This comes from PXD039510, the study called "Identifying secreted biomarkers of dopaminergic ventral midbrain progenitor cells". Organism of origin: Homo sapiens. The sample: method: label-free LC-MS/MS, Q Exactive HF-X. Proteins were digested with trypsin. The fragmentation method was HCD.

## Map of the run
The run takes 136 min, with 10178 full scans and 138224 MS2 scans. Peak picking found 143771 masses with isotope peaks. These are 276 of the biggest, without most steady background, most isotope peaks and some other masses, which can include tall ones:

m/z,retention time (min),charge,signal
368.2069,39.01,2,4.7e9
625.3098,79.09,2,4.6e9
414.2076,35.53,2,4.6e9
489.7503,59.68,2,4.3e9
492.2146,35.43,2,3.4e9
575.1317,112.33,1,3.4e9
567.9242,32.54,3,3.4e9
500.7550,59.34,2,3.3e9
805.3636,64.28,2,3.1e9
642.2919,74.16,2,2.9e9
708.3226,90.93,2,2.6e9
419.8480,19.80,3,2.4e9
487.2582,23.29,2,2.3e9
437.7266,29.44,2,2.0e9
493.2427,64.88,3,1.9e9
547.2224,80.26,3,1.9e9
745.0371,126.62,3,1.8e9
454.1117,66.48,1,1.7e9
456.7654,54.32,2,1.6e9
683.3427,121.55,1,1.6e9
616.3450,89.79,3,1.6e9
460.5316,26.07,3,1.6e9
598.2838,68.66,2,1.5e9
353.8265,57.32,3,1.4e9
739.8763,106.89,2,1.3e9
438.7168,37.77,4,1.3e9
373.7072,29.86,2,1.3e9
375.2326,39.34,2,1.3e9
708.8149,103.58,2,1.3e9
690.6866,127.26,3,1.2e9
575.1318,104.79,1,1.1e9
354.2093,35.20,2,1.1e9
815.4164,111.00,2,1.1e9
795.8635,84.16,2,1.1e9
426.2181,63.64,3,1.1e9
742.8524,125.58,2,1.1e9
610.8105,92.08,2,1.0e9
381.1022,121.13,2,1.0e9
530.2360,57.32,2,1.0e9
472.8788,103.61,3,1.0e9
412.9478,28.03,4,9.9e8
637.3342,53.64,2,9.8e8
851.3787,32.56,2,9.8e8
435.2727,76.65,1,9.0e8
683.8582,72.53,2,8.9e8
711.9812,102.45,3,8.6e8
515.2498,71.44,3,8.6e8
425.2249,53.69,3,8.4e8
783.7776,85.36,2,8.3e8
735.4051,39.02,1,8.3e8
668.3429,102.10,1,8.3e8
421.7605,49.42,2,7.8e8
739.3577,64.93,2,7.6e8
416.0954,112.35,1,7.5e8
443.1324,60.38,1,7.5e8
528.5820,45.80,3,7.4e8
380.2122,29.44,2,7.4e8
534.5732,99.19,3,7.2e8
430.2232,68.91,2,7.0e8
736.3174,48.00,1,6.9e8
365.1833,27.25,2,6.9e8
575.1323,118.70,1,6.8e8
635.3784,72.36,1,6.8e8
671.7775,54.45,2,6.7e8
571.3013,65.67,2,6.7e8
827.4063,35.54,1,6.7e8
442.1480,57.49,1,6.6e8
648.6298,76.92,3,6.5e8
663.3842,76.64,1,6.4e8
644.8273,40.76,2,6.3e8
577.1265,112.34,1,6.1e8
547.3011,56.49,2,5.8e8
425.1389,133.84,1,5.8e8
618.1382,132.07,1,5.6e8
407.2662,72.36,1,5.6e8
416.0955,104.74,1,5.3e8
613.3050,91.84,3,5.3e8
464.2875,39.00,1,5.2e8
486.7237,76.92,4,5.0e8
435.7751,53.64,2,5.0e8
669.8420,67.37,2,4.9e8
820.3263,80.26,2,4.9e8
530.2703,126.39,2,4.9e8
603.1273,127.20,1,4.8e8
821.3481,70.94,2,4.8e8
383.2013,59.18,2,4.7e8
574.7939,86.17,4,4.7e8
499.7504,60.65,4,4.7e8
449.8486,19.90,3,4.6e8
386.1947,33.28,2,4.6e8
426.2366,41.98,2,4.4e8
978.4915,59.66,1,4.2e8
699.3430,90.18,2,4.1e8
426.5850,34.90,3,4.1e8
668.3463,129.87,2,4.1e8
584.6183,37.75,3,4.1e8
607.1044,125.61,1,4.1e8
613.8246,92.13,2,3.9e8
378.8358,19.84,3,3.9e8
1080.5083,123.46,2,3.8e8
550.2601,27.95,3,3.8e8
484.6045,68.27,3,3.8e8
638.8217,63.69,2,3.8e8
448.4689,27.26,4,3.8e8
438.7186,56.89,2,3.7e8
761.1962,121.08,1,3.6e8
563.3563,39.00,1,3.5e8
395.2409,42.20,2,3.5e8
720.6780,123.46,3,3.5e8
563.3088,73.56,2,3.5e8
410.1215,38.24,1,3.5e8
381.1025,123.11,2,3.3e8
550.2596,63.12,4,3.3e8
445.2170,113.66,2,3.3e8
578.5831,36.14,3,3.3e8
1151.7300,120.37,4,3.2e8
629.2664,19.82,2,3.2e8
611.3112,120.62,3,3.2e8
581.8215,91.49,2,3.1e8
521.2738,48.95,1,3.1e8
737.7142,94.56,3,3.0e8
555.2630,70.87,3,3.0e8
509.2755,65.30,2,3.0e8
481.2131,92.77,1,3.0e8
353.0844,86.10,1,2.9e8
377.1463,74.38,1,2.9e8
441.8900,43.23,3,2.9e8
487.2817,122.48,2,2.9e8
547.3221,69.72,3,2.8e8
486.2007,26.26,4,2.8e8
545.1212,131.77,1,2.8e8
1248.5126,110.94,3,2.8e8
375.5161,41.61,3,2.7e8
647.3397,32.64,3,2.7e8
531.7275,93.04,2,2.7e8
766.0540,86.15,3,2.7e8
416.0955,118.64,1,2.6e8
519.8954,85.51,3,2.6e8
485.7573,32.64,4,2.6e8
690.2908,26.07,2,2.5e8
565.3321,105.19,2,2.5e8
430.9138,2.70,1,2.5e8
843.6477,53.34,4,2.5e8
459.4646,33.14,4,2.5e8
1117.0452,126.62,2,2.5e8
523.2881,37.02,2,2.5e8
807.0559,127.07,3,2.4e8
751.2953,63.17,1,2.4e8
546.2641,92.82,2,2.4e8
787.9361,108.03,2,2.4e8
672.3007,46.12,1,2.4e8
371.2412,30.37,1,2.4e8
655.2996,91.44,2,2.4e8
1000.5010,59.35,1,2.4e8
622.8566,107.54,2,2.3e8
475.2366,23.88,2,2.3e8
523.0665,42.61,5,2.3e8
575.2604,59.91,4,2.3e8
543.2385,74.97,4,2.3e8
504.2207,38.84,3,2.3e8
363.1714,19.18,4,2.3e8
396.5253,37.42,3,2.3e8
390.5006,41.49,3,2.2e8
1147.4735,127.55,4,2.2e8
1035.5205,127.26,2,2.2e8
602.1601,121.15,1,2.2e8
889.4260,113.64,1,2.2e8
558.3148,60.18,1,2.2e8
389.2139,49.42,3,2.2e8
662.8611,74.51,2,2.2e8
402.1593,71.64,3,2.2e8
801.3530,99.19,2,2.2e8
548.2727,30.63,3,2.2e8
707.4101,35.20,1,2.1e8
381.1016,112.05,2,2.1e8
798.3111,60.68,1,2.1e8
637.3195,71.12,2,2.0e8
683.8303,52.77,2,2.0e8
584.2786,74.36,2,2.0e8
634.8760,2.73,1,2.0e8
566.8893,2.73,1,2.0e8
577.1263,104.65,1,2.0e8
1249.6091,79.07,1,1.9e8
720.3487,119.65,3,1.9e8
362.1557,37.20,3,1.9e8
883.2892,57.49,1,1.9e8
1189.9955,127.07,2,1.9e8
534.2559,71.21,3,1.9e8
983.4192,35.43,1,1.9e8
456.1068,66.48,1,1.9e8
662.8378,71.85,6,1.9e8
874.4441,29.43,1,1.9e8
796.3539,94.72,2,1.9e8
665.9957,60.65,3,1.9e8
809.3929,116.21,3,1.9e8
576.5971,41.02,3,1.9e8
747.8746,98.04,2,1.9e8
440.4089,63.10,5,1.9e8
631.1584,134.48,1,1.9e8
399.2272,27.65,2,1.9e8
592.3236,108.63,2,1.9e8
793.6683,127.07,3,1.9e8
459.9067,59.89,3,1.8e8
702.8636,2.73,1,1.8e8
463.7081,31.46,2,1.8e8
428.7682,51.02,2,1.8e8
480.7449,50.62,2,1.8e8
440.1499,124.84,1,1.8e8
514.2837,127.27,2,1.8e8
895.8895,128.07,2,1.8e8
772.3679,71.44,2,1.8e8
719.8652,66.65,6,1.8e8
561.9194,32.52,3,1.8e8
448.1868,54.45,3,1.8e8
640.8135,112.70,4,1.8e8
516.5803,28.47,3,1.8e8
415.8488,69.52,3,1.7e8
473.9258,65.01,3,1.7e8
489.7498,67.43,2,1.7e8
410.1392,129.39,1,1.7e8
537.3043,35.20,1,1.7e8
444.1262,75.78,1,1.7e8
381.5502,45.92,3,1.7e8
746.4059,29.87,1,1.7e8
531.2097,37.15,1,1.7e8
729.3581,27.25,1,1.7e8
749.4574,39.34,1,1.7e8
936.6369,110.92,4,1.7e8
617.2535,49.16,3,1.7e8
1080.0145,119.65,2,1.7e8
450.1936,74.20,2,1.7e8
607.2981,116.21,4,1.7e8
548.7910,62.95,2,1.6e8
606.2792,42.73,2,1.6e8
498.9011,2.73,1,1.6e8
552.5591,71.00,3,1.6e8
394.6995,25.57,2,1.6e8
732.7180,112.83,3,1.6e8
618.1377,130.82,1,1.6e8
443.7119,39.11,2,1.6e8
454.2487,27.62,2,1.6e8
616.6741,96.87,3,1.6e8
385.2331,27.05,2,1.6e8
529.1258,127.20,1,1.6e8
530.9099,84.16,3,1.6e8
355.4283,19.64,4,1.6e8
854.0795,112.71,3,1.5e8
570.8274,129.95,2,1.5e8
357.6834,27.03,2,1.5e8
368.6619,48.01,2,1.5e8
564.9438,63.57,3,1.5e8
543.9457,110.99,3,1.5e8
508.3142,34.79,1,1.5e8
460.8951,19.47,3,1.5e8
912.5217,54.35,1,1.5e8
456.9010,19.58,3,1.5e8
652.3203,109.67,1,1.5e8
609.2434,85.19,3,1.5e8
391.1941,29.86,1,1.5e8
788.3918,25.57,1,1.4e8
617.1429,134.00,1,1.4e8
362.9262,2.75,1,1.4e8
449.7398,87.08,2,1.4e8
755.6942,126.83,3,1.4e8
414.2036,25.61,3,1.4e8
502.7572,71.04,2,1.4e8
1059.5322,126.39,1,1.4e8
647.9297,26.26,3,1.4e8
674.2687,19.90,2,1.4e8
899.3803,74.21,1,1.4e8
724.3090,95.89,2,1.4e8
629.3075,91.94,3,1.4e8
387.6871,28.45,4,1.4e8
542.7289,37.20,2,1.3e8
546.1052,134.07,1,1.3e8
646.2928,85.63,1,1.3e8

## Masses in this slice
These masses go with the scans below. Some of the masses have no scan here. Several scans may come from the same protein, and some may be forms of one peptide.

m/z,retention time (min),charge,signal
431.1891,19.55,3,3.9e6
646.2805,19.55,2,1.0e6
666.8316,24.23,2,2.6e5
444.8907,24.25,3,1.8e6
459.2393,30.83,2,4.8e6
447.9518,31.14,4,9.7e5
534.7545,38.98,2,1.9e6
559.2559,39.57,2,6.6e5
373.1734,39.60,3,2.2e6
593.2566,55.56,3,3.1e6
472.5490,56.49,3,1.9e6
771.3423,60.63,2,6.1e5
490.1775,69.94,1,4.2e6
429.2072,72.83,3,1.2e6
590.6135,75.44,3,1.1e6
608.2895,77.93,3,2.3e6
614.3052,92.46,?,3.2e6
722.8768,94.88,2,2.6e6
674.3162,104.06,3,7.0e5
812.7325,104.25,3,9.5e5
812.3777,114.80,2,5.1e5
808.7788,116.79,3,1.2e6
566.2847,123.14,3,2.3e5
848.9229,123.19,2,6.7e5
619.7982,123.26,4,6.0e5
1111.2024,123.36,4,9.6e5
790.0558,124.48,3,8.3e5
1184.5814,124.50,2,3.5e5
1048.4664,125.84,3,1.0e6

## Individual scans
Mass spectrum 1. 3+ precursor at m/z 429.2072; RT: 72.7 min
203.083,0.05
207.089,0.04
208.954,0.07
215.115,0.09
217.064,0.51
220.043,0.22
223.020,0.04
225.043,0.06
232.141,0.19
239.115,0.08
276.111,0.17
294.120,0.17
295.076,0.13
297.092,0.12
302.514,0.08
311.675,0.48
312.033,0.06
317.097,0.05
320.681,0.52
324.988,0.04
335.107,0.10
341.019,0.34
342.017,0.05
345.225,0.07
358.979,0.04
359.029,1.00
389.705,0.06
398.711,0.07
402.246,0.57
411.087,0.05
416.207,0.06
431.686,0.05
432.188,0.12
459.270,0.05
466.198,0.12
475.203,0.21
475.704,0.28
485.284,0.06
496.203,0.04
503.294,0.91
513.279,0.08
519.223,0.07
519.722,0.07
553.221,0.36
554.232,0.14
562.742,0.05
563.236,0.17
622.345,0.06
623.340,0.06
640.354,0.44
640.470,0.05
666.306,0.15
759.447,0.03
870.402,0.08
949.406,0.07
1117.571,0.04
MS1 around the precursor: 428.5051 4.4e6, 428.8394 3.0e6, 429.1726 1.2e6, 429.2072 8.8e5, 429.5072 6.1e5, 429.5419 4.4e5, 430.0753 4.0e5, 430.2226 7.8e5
Interpretation: AGLSSGFIGC(cys)VR (30%)
Annotated peaks: 496.203 y3, 553.221 y4, 666.306 y5, 870.402 y7, 416.207 b5

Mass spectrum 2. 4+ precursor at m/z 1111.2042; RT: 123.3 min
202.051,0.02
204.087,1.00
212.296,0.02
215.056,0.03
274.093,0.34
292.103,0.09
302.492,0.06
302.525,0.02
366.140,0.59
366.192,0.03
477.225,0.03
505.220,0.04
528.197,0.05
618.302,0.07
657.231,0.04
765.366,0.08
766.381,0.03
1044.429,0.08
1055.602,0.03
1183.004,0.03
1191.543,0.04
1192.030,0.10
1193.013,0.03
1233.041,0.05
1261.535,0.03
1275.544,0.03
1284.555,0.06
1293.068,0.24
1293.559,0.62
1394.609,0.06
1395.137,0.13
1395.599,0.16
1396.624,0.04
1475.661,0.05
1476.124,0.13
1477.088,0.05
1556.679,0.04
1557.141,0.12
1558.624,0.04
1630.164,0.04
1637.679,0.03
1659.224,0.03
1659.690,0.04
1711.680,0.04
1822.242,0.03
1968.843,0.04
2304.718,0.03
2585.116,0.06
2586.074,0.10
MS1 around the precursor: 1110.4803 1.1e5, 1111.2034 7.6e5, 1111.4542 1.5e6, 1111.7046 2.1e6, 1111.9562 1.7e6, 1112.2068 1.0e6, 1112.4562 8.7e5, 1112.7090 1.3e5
Interpretation: no confident match

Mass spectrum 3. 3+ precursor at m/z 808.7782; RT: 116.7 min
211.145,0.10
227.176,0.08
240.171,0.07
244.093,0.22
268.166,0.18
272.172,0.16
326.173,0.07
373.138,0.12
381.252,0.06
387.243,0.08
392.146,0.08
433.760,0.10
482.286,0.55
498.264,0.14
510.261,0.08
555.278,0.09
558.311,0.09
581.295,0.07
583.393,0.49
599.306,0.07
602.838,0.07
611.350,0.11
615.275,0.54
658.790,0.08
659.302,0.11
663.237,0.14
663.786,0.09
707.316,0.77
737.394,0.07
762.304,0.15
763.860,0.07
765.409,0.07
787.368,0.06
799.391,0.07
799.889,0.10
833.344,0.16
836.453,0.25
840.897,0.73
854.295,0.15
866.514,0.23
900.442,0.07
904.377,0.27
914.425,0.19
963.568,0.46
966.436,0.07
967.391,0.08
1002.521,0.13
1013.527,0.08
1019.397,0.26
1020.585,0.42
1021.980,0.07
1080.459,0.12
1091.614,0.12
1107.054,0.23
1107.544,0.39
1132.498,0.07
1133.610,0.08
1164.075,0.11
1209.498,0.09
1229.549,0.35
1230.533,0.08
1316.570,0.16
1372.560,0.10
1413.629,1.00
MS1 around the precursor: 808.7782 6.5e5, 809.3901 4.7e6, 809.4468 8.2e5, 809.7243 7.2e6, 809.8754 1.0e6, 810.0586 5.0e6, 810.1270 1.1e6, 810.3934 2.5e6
Interpretation: VPETQPLAPSLAEAGPPADPLVVR (90%)
Annotated peaks: 583.393 y5, 866.514 y8, 433.760 y8(2+), 963.568 y9, 482.286 y9(2+), 1020.585 y10, 1091.614 y11, 326.173 b3, 555.278 b5, 765.409 b7, 836.453 b8, 1133.610 b11, 1002.521 b10-H2O

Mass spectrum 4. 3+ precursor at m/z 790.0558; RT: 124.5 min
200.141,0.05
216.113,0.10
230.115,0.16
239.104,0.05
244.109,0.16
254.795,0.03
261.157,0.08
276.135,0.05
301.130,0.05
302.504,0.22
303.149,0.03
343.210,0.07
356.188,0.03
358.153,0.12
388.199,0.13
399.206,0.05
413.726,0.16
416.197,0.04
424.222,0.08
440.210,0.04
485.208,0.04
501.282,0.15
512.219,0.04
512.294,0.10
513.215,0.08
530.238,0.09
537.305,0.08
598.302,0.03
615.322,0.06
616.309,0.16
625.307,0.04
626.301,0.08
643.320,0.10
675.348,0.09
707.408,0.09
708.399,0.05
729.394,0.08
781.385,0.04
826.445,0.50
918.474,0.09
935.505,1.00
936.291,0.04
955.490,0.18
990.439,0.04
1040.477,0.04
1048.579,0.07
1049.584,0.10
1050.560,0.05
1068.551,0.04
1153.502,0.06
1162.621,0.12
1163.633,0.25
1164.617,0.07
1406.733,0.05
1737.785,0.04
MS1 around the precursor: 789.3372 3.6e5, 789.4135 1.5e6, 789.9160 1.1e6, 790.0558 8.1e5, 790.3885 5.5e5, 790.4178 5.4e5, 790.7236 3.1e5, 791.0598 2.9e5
Interpretation: GVFQLSNEDYFIEPLDSAPAR (90%)
Annotated peaks: 343.210 y3, 501.282 y5, 616.309 y6, 729.394 y7, 826.445 y8, 413.726 y8(2+), 955.490 y9, 1153.502 b10, 598.302 y6-H2O, 356.188 y7-H2O(2+), 1050.560 y10-H2O, 615.322 b6-NH3, 424.222 YFI internal

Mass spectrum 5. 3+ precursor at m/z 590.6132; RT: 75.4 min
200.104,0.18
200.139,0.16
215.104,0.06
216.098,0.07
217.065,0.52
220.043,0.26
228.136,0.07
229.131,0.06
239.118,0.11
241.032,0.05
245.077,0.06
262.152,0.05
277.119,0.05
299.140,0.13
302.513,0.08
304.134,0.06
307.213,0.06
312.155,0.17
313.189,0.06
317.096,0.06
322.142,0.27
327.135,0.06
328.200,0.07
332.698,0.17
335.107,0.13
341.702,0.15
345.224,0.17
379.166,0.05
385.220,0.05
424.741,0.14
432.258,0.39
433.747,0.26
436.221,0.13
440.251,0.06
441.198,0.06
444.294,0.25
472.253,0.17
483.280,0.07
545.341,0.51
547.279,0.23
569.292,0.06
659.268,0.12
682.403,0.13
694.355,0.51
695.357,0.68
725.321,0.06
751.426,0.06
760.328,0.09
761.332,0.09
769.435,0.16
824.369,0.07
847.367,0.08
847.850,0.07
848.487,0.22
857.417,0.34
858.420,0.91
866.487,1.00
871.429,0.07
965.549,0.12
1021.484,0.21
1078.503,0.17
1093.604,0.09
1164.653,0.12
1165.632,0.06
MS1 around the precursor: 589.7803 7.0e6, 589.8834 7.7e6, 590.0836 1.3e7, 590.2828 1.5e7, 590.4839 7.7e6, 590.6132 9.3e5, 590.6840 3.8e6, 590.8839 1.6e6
Interpretation: LLQVTPADSGEYVC(cys)R (35%)
Annotated peaks: 659.268 y4

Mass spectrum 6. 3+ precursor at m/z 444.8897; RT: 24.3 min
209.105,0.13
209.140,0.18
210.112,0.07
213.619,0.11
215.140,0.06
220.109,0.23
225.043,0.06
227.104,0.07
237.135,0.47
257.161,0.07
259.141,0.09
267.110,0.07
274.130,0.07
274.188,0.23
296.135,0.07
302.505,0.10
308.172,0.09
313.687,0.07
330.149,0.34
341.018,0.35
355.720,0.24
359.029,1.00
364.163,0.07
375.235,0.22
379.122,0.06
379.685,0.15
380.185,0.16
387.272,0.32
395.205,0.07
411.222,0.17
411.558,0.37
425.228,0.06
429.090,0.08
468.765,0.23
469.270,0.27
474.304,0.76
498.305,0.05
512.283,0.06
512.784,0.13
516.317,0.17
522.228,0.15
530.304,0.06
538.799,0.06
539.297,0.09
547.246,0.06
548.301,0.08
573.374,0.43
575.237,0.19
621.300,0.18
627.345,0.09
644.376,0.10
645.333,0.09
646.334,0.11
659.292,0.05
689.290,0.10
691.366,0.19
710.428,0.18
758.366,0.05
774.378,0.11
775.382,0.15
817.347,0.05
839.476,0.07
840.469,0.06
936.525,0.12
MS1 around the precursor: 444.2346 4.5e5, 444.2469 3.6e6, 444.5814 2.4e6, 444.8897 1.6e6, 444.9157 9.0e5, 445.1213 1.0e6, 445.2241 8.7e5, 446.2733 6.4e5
Interpretation: C(cys)RPVNQEIVR (85%)
Annotated peaks: 274.188 y2, 387.272 y3, 516.317 y4, 644.376 y5, 379.122 b2, 575.237 b4, 689.290 b5, 817.347 b6, 257.161 y2-NH3, 498.305 y4-H2O, 627.345 y5-NH3, 313.687 y5-H2O(2+), 839.476 y7-H2O, 840.469 y7-NH3, 936.525 y8-H2O, 468.765 y8-H2O(2+), 547.246 a4

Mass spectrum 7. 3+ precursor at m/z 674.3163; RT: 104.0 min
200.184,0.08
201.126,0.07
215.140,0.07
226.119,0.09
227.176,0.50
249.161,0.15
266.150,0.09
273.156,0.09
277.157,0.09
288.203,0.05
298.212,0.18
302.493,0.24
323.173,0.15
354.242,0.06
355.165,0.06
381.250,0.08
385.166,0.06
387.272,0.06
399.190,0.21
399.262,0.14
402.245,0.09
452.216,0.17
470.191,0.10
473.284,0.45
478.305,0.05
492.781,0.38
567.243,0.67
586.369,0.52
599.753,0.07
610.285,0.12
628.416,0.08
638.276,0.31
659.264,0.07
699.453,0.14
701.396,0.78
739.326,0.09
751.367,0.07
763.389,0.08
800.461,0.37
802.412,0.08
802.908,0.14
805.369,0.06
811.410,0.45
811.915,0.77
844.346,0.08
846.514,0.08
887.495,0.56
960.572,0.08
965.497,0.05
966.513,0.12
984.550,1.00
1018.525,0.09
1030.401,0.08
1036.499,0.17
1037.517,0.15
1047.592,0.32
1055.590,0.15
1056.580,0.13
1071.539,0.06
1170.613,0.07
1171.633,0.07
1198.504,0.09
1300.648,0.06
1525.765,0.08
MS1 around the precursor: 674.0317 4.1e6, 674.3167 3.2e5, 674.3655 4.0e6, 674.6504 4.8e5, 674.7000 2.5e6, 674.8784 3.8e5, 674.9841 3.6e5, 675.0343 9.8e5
Interpretation: LYIFQASPADAGQYVC(cys)R (25%)
Annotated peaks: 659.264 y4, 844.346 y6, 1030.401 y8, 1198.504 y10, 599.753 y10(2+), 277.157 b2, 249.161 a2

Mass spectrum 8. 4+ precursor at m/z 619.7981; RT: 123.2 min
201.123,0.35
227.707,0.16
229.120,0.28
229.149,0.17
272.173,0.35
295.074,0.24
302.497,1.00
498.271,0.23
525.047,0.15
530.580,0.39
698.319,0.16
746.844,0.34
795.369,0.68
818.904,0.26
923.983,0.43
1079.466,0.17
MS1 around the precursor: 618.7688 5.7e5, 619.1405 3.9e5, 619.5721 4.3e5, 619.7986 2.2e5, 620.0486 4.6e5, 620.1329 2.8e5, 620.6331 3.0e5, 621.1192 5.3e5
Interpretation: DIIDFPSVPPGVLYDVSHQC(cys)R (35%)
Annotated peaks: 698.319 y11(2+), 746.844 y12(2+), 795.369 y13(2+), 530.580 y13(3+), 229.120 b2, 201.123 a2

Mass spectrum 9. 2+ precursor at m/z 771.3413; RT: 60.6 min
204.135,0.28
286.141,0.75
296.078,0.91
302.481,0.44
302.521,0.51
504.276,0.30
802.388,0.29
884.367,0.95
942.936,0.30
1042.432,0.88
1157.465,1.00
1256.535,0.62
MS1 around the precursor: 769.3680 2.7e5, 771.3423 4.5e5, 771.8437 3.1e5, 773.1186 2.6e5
Interpretation: DAVVDGTPC(cys)YQVR (35%)
Annotated peaks: 884.367 y6, 1042.432 y8, 1157.465 y9, 1256.535 y10, 286.141 b3

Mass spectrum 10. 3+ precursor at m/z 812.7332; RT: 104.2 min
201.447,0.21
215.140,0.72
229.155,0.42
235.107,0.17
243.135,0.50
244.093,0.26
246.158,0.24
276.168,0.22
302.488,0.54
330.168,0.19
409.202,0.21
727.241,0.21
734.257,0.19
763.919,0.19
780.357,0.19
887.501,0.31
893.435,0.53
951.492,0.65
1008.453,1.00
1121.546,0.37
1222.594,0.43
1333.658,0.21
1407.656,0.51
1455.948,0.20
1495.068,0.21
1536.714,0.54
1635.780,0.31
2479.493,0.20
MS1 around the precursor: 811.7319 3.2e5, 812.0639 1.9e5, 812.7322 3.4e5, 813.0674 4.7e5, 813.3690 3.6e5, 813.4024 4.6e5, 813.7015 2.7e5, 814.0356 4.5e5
Interpretation: IESSSPTVVEGQTLDLNC(cys)VVAR (85%)
Annotated peaks: 246.158 y2, 780.357 y6, 893.435 y7, 1008.453 y8, 1121.546 y9, 1222.594 y10, 1407.656 y12, 1536.714 y13, 1635.780 y14, 243.135 b2, 330.168 b3, 215.140 a2

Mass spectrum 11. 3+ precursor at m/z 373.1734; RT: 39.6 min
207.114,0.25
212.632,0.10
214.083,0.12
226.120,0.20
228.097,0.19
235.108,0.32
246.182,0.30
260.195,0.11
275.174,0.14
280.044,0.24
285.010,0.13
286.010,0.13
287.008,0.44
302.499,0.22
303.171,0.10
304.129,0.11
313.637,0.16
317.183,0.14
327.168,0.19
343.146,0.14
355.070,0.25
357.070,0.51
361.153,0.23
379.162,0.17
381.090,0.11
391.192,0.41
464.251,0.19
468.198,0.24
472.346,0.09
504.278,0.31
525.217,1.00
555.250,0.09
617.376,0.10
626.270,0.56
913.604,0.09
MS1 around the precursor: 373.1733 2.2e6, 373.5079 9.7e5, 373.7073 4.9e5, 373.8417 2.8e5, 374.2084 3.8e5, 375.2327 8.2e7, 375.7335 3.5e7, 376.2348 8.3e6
Interpretation: FSSGITGC(cys)VK (90%)
Annotated peaks: 246.182 y2, 468.198 y3, 525.217 y4, 626.270 y5, 313.637 y5(2+), 235.108 b2, 379.162 b4, 304.129 b3-H2O, 361.153 b4-H2O, 207.114 a2, 280.044 GC(cys) internal, 381.090 TGC(cys) internal

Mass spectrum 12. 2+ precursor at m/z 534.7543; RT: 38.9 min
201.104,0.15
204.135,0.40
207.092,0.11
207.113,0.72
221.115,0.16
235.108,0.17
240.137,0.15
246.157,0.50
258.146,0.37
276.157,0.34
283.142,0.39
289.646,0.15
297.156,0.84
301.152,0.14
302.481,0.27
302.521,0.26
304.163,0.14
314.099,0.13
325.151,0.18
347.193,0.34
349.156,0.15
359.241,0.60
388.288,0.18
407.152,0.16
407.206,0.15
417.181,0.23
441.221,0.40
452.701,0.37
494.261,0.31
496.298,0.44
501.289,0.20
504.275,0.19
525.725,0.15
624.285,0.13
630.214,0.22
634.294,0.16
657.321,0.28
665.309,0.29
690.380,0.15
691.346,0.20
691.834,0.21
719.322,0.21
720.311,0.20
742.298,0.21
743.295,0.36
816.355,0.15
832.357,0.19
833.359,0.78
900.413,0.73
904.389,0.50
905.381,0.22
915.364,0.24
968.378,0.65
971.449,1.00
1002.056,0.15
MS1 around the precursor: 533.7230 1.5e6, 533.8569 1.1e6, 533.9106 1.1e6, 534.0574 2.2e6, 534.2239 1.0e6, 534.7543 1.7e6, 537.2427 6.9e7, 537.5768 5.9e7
Interpretation: PANEYFAEK (99%)
Annotated peaks: 276.157 y2, 347.193 y3, 494.261 y4, 657.321 y5, 900.413 y7, 971.449 y8, 283.142 b3, 258.146 y2-H2O, 904.389 b8-H2O

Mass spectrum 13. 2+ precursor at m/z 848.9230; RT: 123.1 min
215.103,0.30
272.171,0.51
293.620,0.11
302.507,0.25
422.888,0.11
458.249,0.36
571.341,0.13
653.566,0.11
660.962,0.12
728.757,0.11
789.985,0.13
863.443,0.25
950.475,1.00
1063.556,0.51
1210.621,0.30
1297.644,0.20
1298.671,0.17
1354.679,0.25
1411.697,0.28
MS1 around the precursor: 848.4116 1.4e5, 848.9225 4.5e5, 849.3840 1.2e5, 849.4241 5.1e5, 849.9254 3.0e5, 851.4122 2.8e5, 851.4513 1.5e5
Interpretation: VDAGGSFLSYELWPR (99%)
Annotated peaks: 272.171 y2, 458.249 y3, 571.341 y4, 863.443 y6, 950.475 y7, 1063.556 y8, 1210.621 y9, 1297.644 y10, 1354.679 y11, 1411.697 y12, 215.103 b2

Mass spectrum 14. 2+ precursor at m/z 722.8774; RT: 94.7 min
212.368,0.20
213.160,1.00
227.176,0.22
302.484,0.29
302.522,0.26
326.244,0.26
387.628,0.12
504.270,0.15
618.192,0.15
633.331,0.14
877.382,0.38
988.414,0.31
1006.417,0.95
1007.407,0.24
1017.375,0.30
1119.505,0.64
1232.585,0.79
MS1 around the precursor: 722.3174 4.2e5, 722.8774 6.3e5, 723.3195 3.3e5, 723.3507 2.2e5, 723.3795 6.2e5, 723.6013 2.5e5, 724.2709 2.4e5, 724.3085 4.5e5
Interpretation: LVLLEDEEEDLK (90%)
Annotated peaks: 504.270 y4, 877.382 y7, 1006.417 y8, 1119.505 y9, 1232.585 y10, 213.160 b2, 326.244 b3, 988.414 y8-H2O, 227.176 LL internal

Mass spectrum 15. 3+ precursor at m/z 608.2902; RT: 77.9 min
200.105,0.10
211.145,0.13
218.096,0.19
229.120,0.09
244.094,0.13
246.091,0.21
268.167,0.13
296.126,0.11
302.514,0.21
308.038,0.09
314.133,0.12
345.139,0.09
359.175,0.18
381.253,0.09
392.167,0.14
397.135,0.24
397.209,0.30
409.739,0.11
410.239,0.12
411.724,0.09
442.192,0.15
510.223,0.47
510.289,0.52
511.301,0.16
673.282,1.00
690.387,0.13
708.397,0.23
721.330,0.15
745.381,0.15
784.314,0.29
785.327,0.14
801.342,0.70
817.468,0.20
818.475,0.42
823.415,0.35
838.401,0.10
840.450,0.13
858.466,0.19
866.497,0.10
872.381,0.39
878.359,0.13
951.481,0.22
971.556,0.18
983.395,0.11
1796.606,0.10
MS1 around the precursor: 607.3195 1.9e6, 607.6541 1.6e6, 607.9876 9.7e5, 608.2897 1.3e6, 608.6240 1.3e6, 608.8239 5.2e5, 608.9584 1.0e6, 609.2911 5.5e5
Interpretation: LPAVEPTDQAQYLC(cys)R (85%)
Annotated peaks: 397.135 y2, 510.223 y3, 673.282 y4, 801.342 y5, 872.381 y6, 211.145 b2, 381.253 b4, 510.289 b5, 708.397 b7, 823.415 b8, 951.481 b9, 784.314 y5-NH3, 690.387 b7-H2O, 200.105 QA internal, 229.120 VE internal, 244.094 DQ internal, 268.167 PAV internal, 296.126 PTD-H2O internal, 314.133 PTD internal, 345.139 TDQ internal, 397.209 PAVE internal, 442.192 PTDQ internal

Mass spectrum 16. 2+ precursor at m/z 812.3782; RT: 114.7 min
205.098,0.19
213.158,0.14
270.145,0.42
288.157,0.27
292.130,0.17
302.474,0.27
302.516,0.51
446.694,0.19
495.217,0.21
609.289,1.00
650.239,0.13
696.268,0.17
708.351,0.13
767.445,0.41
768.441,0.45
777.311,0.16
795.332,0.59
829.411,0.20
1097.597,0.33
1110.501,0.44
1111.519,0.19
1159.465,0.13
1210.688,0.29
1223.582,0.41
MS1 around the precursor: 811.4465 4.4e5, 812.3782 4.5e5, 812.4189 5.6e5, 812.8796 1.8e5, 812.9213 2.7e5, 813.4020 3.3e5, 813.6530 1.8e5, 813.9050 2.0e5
Interpretation: EAGGHDEVPPPVFSW (90%)
Annotated peaks: 205.098 y1, 292.130 y2, 829.411 y7, 696.268 b7, 795.332 b8, 446.694 b9(2+), 495.217 b10(2+), 777.311 b8-H2O

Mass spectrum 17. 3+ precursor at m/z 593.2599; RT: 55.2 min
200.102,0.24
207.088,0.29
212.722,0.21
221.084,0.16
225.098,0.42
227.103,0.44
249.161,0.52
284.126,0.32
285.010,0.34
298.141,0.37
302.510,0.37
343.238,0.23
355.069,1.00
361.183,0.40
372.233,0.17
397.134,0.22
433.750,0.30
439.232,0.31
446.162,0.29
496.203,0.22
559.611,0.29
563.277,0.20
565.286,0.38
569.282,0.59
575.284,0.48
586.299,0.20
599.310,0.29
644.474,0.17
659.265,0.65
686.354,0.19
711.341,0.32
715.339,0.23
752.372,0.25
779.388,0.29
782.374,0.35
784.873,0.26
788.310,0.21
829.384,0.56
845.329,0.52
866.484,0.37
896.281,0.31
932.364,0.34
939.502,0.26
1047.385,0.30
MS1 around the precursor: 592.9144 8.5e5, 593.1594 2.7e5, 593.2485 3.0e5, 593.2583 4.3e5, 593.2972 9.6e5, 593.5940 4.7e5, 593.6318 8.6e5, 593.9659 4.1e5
Interpretation: LYQASPADSGEYVC(cys)R (90%)
Annotated peaks: 397.134 y2, 496.203 y3, 659.265 y4, 788.310 y5, 845.329 y6, 932.364 y7, 1047.385 y8, 563.277 b5, 829.384 b8-NH3, 249.161 a2, 284.126 PAD internal

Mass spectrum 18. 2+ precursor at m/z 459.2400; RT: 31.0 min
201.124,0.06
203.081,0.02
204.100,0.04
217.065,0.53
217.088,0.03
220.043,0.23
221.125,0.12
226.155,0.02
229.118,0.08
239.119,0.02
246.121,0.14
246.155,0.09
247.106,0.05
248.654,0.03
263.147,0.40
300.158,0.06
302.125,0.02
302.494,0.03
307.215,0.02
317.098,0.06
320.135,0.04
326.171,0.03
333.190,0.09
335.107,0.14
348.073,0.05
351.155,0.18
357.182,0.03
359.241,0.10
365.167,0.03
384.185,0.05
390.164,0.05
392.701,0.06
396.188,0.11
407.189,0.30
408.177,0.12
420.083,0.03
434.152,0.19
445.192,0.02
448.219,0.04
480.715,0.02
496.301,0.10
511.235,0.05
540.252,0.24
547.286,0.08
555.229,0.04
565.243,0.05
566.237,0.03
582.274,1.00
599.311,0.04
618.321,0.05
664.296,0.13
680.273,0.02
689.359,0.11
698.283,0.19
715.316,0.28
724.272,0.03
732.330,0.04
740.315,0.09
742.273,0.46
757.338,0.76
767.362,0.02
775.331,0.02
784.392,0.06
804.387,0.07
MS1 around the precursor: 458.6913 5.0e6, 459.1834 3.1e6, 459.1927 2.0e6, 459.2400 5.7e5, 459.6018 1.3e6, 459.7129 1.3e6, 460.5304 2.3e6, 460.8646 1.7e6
Interpretation: LDAAVDGTR (90%)
Annotated peaks: 333.190 y3, 448.219 y4, 547.286 y5, 618.321 y6, 689.359 y7, 804.387 y8, 229.118 b2, 300.158 b3, 201.124 a2

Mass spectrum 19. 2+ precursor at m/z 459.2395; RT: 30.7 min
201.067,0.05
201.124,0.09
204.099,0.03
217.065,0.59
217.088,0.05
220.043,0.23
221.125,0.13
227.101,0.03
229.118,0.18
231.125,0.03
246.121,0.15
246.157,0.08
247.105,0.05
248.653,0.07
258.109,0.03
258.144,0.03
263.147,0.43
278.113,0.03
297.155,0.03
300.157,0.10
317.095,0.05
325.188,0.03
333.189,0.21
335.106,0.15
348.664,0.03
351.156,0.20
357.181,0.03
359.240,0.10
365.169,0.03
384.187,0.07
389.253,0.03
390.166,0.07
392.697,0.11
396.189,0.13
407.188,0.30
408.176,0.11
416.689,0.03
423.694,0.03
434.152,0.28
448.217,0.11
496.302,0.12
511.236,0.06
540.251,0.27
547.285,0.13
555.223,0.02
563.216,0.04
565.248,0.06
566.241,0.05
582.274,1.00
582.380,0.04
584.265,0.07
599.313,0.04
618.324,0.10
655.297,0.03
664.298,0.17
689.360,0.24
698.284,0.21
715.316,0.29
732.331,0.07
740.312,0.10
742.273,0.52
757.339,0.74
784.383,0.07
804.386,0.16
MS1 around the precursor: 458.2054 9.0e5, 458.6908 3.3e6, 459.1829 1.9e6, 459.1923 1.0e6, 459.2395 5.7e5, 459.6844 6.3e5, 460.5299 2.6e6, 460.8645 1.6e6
The same precursor as scan 18 and at about the same time. The peaks in common include that scan's b2, b3, y3, y4, y5, y6, y7 and y8.
Interpretation: LDAAVDGTR (90%)
Annotated peaks: 333.189 y3, 448.217 y4, 547.285 y5, 618.324 y6, 689.360 y7, 804.386 y8, 229.118 b2, 300.157 b3, 201.124 a2

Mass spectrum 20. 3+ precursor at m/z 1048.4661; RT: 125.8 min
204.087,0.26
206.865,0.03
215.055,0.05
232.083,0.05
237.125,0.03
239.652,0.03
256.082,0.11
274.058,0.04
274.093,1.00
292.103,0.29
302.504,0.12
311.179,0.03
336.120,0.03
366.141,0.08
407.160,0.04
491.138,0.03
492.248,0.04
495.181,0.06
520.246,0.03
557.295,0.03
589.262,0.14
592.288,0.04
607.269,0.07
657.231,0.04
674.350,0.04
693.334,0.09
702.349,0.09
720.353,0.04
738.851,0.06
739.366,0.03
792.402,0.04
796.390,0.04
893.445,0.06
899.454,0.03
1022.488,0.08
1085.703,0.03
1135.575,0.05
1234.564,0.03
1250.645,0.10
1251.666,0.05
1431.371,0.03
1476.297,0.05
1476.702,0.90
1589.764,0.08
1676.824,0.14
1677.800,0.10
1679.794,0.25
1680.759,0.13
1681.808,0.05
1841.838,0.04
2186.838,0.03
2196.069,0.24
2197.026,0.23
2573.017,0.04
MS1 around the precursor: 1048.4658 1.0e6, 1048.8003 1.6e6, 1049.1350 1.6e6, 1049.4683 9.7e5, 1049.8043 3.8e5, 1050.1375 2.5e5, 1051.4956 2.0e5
Interpretation: AYDGLSLPEDIETVTASQMR and O-linked sugar of composition HexNAc1Hex1NeuAc2 (+947.323 Da), position not fixed by the fragments (90%)
Annotated peaks: 592.288 y5, 693.334 y6, 792.402 y7, 893.445 y8, 1022.488 y9, 1135.575 y10, 1476.702 y13, 738.851 y13(2+), 1589.764 y14, 1676.824 y15, 407.160 b4, 520.246 b5, 607.269 b6, 720.353 b7, 589.262 b6-H2O, 702.349 b7-H2O, 492.248 a5, 204.087 HexNAc, 274.093 NeuAc-H2O, 292.103 NeuAc, 366.141 HexHexNAc, 657.231 HexHexNAcNeuAc, 2196.069 Y0, 336.120 YDG internal

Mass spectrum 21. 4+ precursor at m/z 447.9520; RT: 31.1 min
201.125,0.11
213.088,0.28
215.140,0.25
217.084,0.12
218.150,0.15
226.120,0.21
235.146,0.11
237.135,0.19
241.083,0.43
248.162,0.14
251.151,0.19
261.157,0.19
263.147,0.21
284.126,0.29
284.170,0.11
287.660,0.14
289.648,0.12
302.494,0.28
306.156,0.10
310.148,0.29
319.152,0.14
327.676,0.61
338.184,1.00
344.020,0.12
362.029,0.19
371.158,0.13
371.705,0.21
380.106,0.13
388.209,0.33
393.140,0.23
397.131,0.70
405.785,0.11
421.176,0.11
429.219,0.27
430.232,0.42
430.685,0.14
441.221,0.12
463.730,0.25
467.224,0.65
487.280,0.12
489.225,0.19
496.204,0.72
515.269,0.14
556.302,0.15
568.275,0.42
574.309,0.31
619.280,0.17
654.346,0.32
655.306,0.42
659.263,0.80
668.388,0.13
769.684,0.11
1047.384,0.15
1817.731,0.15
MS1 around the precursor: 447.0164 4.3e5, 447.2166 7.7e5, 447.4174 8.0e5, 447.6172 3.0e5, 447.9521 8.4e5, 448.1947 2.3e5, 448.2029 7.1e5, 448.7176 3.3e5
Interpretation: LHHVSPADSGEYVC(cys)R (90%)
Annotated peaks: 397.131 y2, 496.204 y3, 659.263 y4, 1047.384 y8, 251.151 b2, 388.209 b3, 487.280 b4, 574.309 b5, 287.660 b5(2+), 371.705 b7(2+), 429.219 b8(2+), 380.106 y2-NH3, 556.302 b5-H2O, 463.730 b9-H2O(2+), 284.126 PAD internal, 371.158 SPAD internal

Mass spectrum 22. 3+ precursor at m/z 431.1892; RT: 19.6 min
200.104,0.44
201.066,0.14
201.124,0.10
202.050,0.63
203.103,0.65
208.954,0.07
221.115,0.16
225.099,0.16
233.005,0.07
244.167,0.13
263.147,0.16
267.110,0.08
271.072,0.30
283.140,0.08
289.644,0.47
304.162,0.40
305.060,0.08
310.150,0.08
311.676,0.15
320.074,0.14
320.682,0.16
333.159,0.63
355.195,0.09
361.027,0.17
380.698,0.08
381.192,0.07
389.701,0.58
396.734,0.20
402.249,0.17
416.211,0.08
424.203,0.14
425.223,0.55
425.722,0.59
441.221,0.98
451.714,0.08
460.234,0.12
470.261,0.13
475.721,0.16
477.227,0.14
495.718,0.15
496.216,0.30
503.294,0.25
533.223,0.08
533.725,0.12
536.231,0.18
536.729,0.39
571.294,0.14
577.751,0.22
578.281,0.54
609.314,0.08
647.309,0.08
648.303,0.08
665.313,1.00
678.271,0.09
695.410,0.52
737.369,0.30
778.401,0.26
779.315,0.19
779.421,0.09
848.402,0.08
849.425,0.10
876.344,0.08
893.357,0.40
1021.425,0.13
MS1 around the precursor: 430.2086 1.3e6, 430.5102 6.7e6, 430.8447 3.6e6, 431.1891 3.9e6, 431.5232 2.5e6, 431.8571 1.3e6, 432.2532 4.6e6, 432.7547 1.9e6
Interpretation: AQAGANTRPC(cys)PS (85%)
Annotated peaks: 203.103 y2, 678.271 y5, 779.315 y6, 893.357 y7, 1021.425 y9, 200.104 b2, 876.344 y7-NH3, 310.150 b4-H2O, 381.192 b5-H2O, 496.216 b6-NH3, 849.425 b9-H2O, 425.223 b9-H2O(2+), 536.231 b10-H2O(2+), 536.729 b10-NH3(2+), 425.722 b9-H2O(2+) isotope

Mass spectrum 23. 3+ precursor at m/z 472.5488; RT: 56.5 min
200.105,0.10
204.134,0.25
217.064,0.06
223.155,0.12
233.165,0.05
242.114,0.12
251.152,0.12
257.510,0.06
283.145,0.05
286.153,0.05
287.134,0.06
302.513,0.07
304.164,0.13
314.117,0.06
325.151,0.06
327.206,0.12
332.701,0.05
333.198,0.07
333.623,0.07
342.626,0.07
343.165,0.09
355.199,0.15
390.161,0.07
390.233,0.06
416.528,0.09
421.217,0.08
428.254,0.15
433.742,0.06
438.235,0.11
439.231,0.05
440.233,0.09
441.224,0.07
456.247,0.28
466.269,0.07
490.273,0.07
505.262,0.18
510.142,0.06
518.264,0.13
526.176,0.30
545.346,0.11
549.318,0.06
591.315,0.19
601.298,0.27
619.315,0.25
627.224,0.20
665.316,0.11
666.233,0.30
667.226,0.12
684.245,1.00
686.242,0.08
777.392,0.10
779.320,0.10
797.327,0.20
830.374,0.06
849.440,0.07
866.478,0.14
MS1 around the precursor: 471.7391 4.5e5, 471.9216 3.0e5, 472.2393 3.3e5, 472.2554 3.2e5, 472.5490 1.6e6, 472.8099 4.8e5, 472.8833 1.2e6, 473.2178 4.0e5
Interpretation: TPSGLYLGTC(cys)ER (90%)
Annotated peaks: 304.164 y2, 526.176 y3, 627.224 y4, 314.117 y4(2+), 684.245 y5, 342.626 y5(2+), 797.327 y6, 343.165 b4, 456.247 b5, 619.315 b6, 286.153 y2-H2O, 287.134 y2-NH3, 666.233 y5-H2O, 667.226 y5-NH3, 333.623 y5-H2O(2+), 779.320 y6-H2O, 390.161 y6-H2O(2+), 325.151 b4-H2O, 438.235 b5-H2O, 601.298 b6-H2O, 428.254 a5, 591.315 a6, 242.114 PSG internal, 355.199 PSGL internal, 518.264 PSGLY internal

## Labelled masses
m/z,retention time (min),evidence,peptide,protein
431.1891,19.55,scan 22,AQAGANTRPC(cys)PS,HSPG2
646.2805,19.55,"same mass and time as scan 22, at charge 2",AQAGANTRPC(cys)PS,HSPG2
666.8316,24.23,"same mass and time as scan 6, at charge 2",C(cys)RPVNQEIVR,HSPG2
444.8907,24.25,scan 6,C(cys)RPVNQEIVR,HSPG2
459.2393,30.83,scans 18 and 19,LDAAVDGTR,ADAMTS7
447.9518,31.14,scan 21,LHHVSPADSGEYVC(cys)R,HSPG2
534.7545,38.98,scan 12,PANEYFAEK,ADAMTS7
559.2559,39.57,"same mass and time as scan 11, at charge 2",FSSGITGC(cys)VK,HSPG2
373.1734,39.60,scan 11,FSSGITGC(cys)VK,HSPG2
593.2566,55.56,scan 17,LYQASPADSGEYVC(cys)R,HSPG2
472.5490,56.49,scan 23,TPSGLYLGTC(cys)ER,HSPG2
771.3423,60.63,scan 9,DAVVDGTPC(cys)YQVR (only a guess),"ADAMTS7, if the peptide is right"
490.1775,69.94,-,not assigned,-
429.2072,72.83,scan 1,AGLSSGFIGC(cys)VR (only a guess),"HSPG2, if the peptide is right"
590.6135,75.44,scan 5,LLQVTPADSGEYVC(cys)R (only a guess),"HSPG2, if the peptide is right"
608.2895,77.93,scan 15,LPAVEPTDQAQYLC(cys)R,HSPG2
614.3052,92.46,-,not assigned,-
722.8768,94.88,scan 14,LVLLEDEEEDLK,ADAMTS7
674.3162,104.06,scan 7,LYIFQASPADAGQYVC(cys)R (only a guess),"HSPG2, if the peptide is right"
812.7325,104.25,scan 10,IESSSPTVVEGQTLDLNC(cys)VVAR,HSPG2
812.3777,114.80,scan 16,EAGGHDEVPPPVFSW,ADAMTS7
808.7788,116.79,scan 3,VPETQPLAPSLAEAGPPADPLVVR,ADAMTS7
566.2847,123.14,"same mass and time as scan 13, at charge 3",VDAGGSFLSYELWPR,ADAMTS7
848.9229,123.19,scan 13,VDAGGSFLSYELWPR,ADAMTS7
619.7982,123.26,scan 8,DIIDFPSVPPGVLYDVSHQC(cys)R (only a guess),"ADAMTS7, if the peptide is right"
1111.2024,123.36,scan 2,not assigned,-
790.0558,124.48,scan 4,GVFQLSNEDYFIEPLDSAPAR,ADAMTS7
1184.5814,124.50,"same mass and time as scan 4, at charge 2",GVFQLSNEDYFIEPLDSAPAR,ADAMTS7
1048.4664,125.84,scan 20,"AYDGLSLPEDIETVTASQMR plus O-linked sugar of composition HexNAc1Hex1NeuAc2 (+947.323 Da), site not determined",HSPG2

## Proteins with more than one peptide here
- Scans 3, 4, 12, 13, 14, 16, 18 and 19: 7 peptides of A disintegrin and metalloproteinase with thrombospondin motifs 7 (ADAMTS7, Q9UKP4). These scans cover residues 51-65, 154-174, 294-305, 507-515, 635-643, 811-825 and 1388-1411 of its 1686 residues. Scans 8 and 9 may belong here too.
- Scans 6, 10, 11, 15, 17, 20, 21, 22 and 23: 9 peptides of Basement membrane-specific heparan sulfate proteoglycan core protein (HSPG2, P98160). These scans cover residues 28-47, 869-878, 1147-1158, 1920-1934, 2394-2408, 2634-2655, 2780-2794, 4348-4357 and 4380-4391 of its 4391 residues. Scans 1, 5 and 7 may belong here too.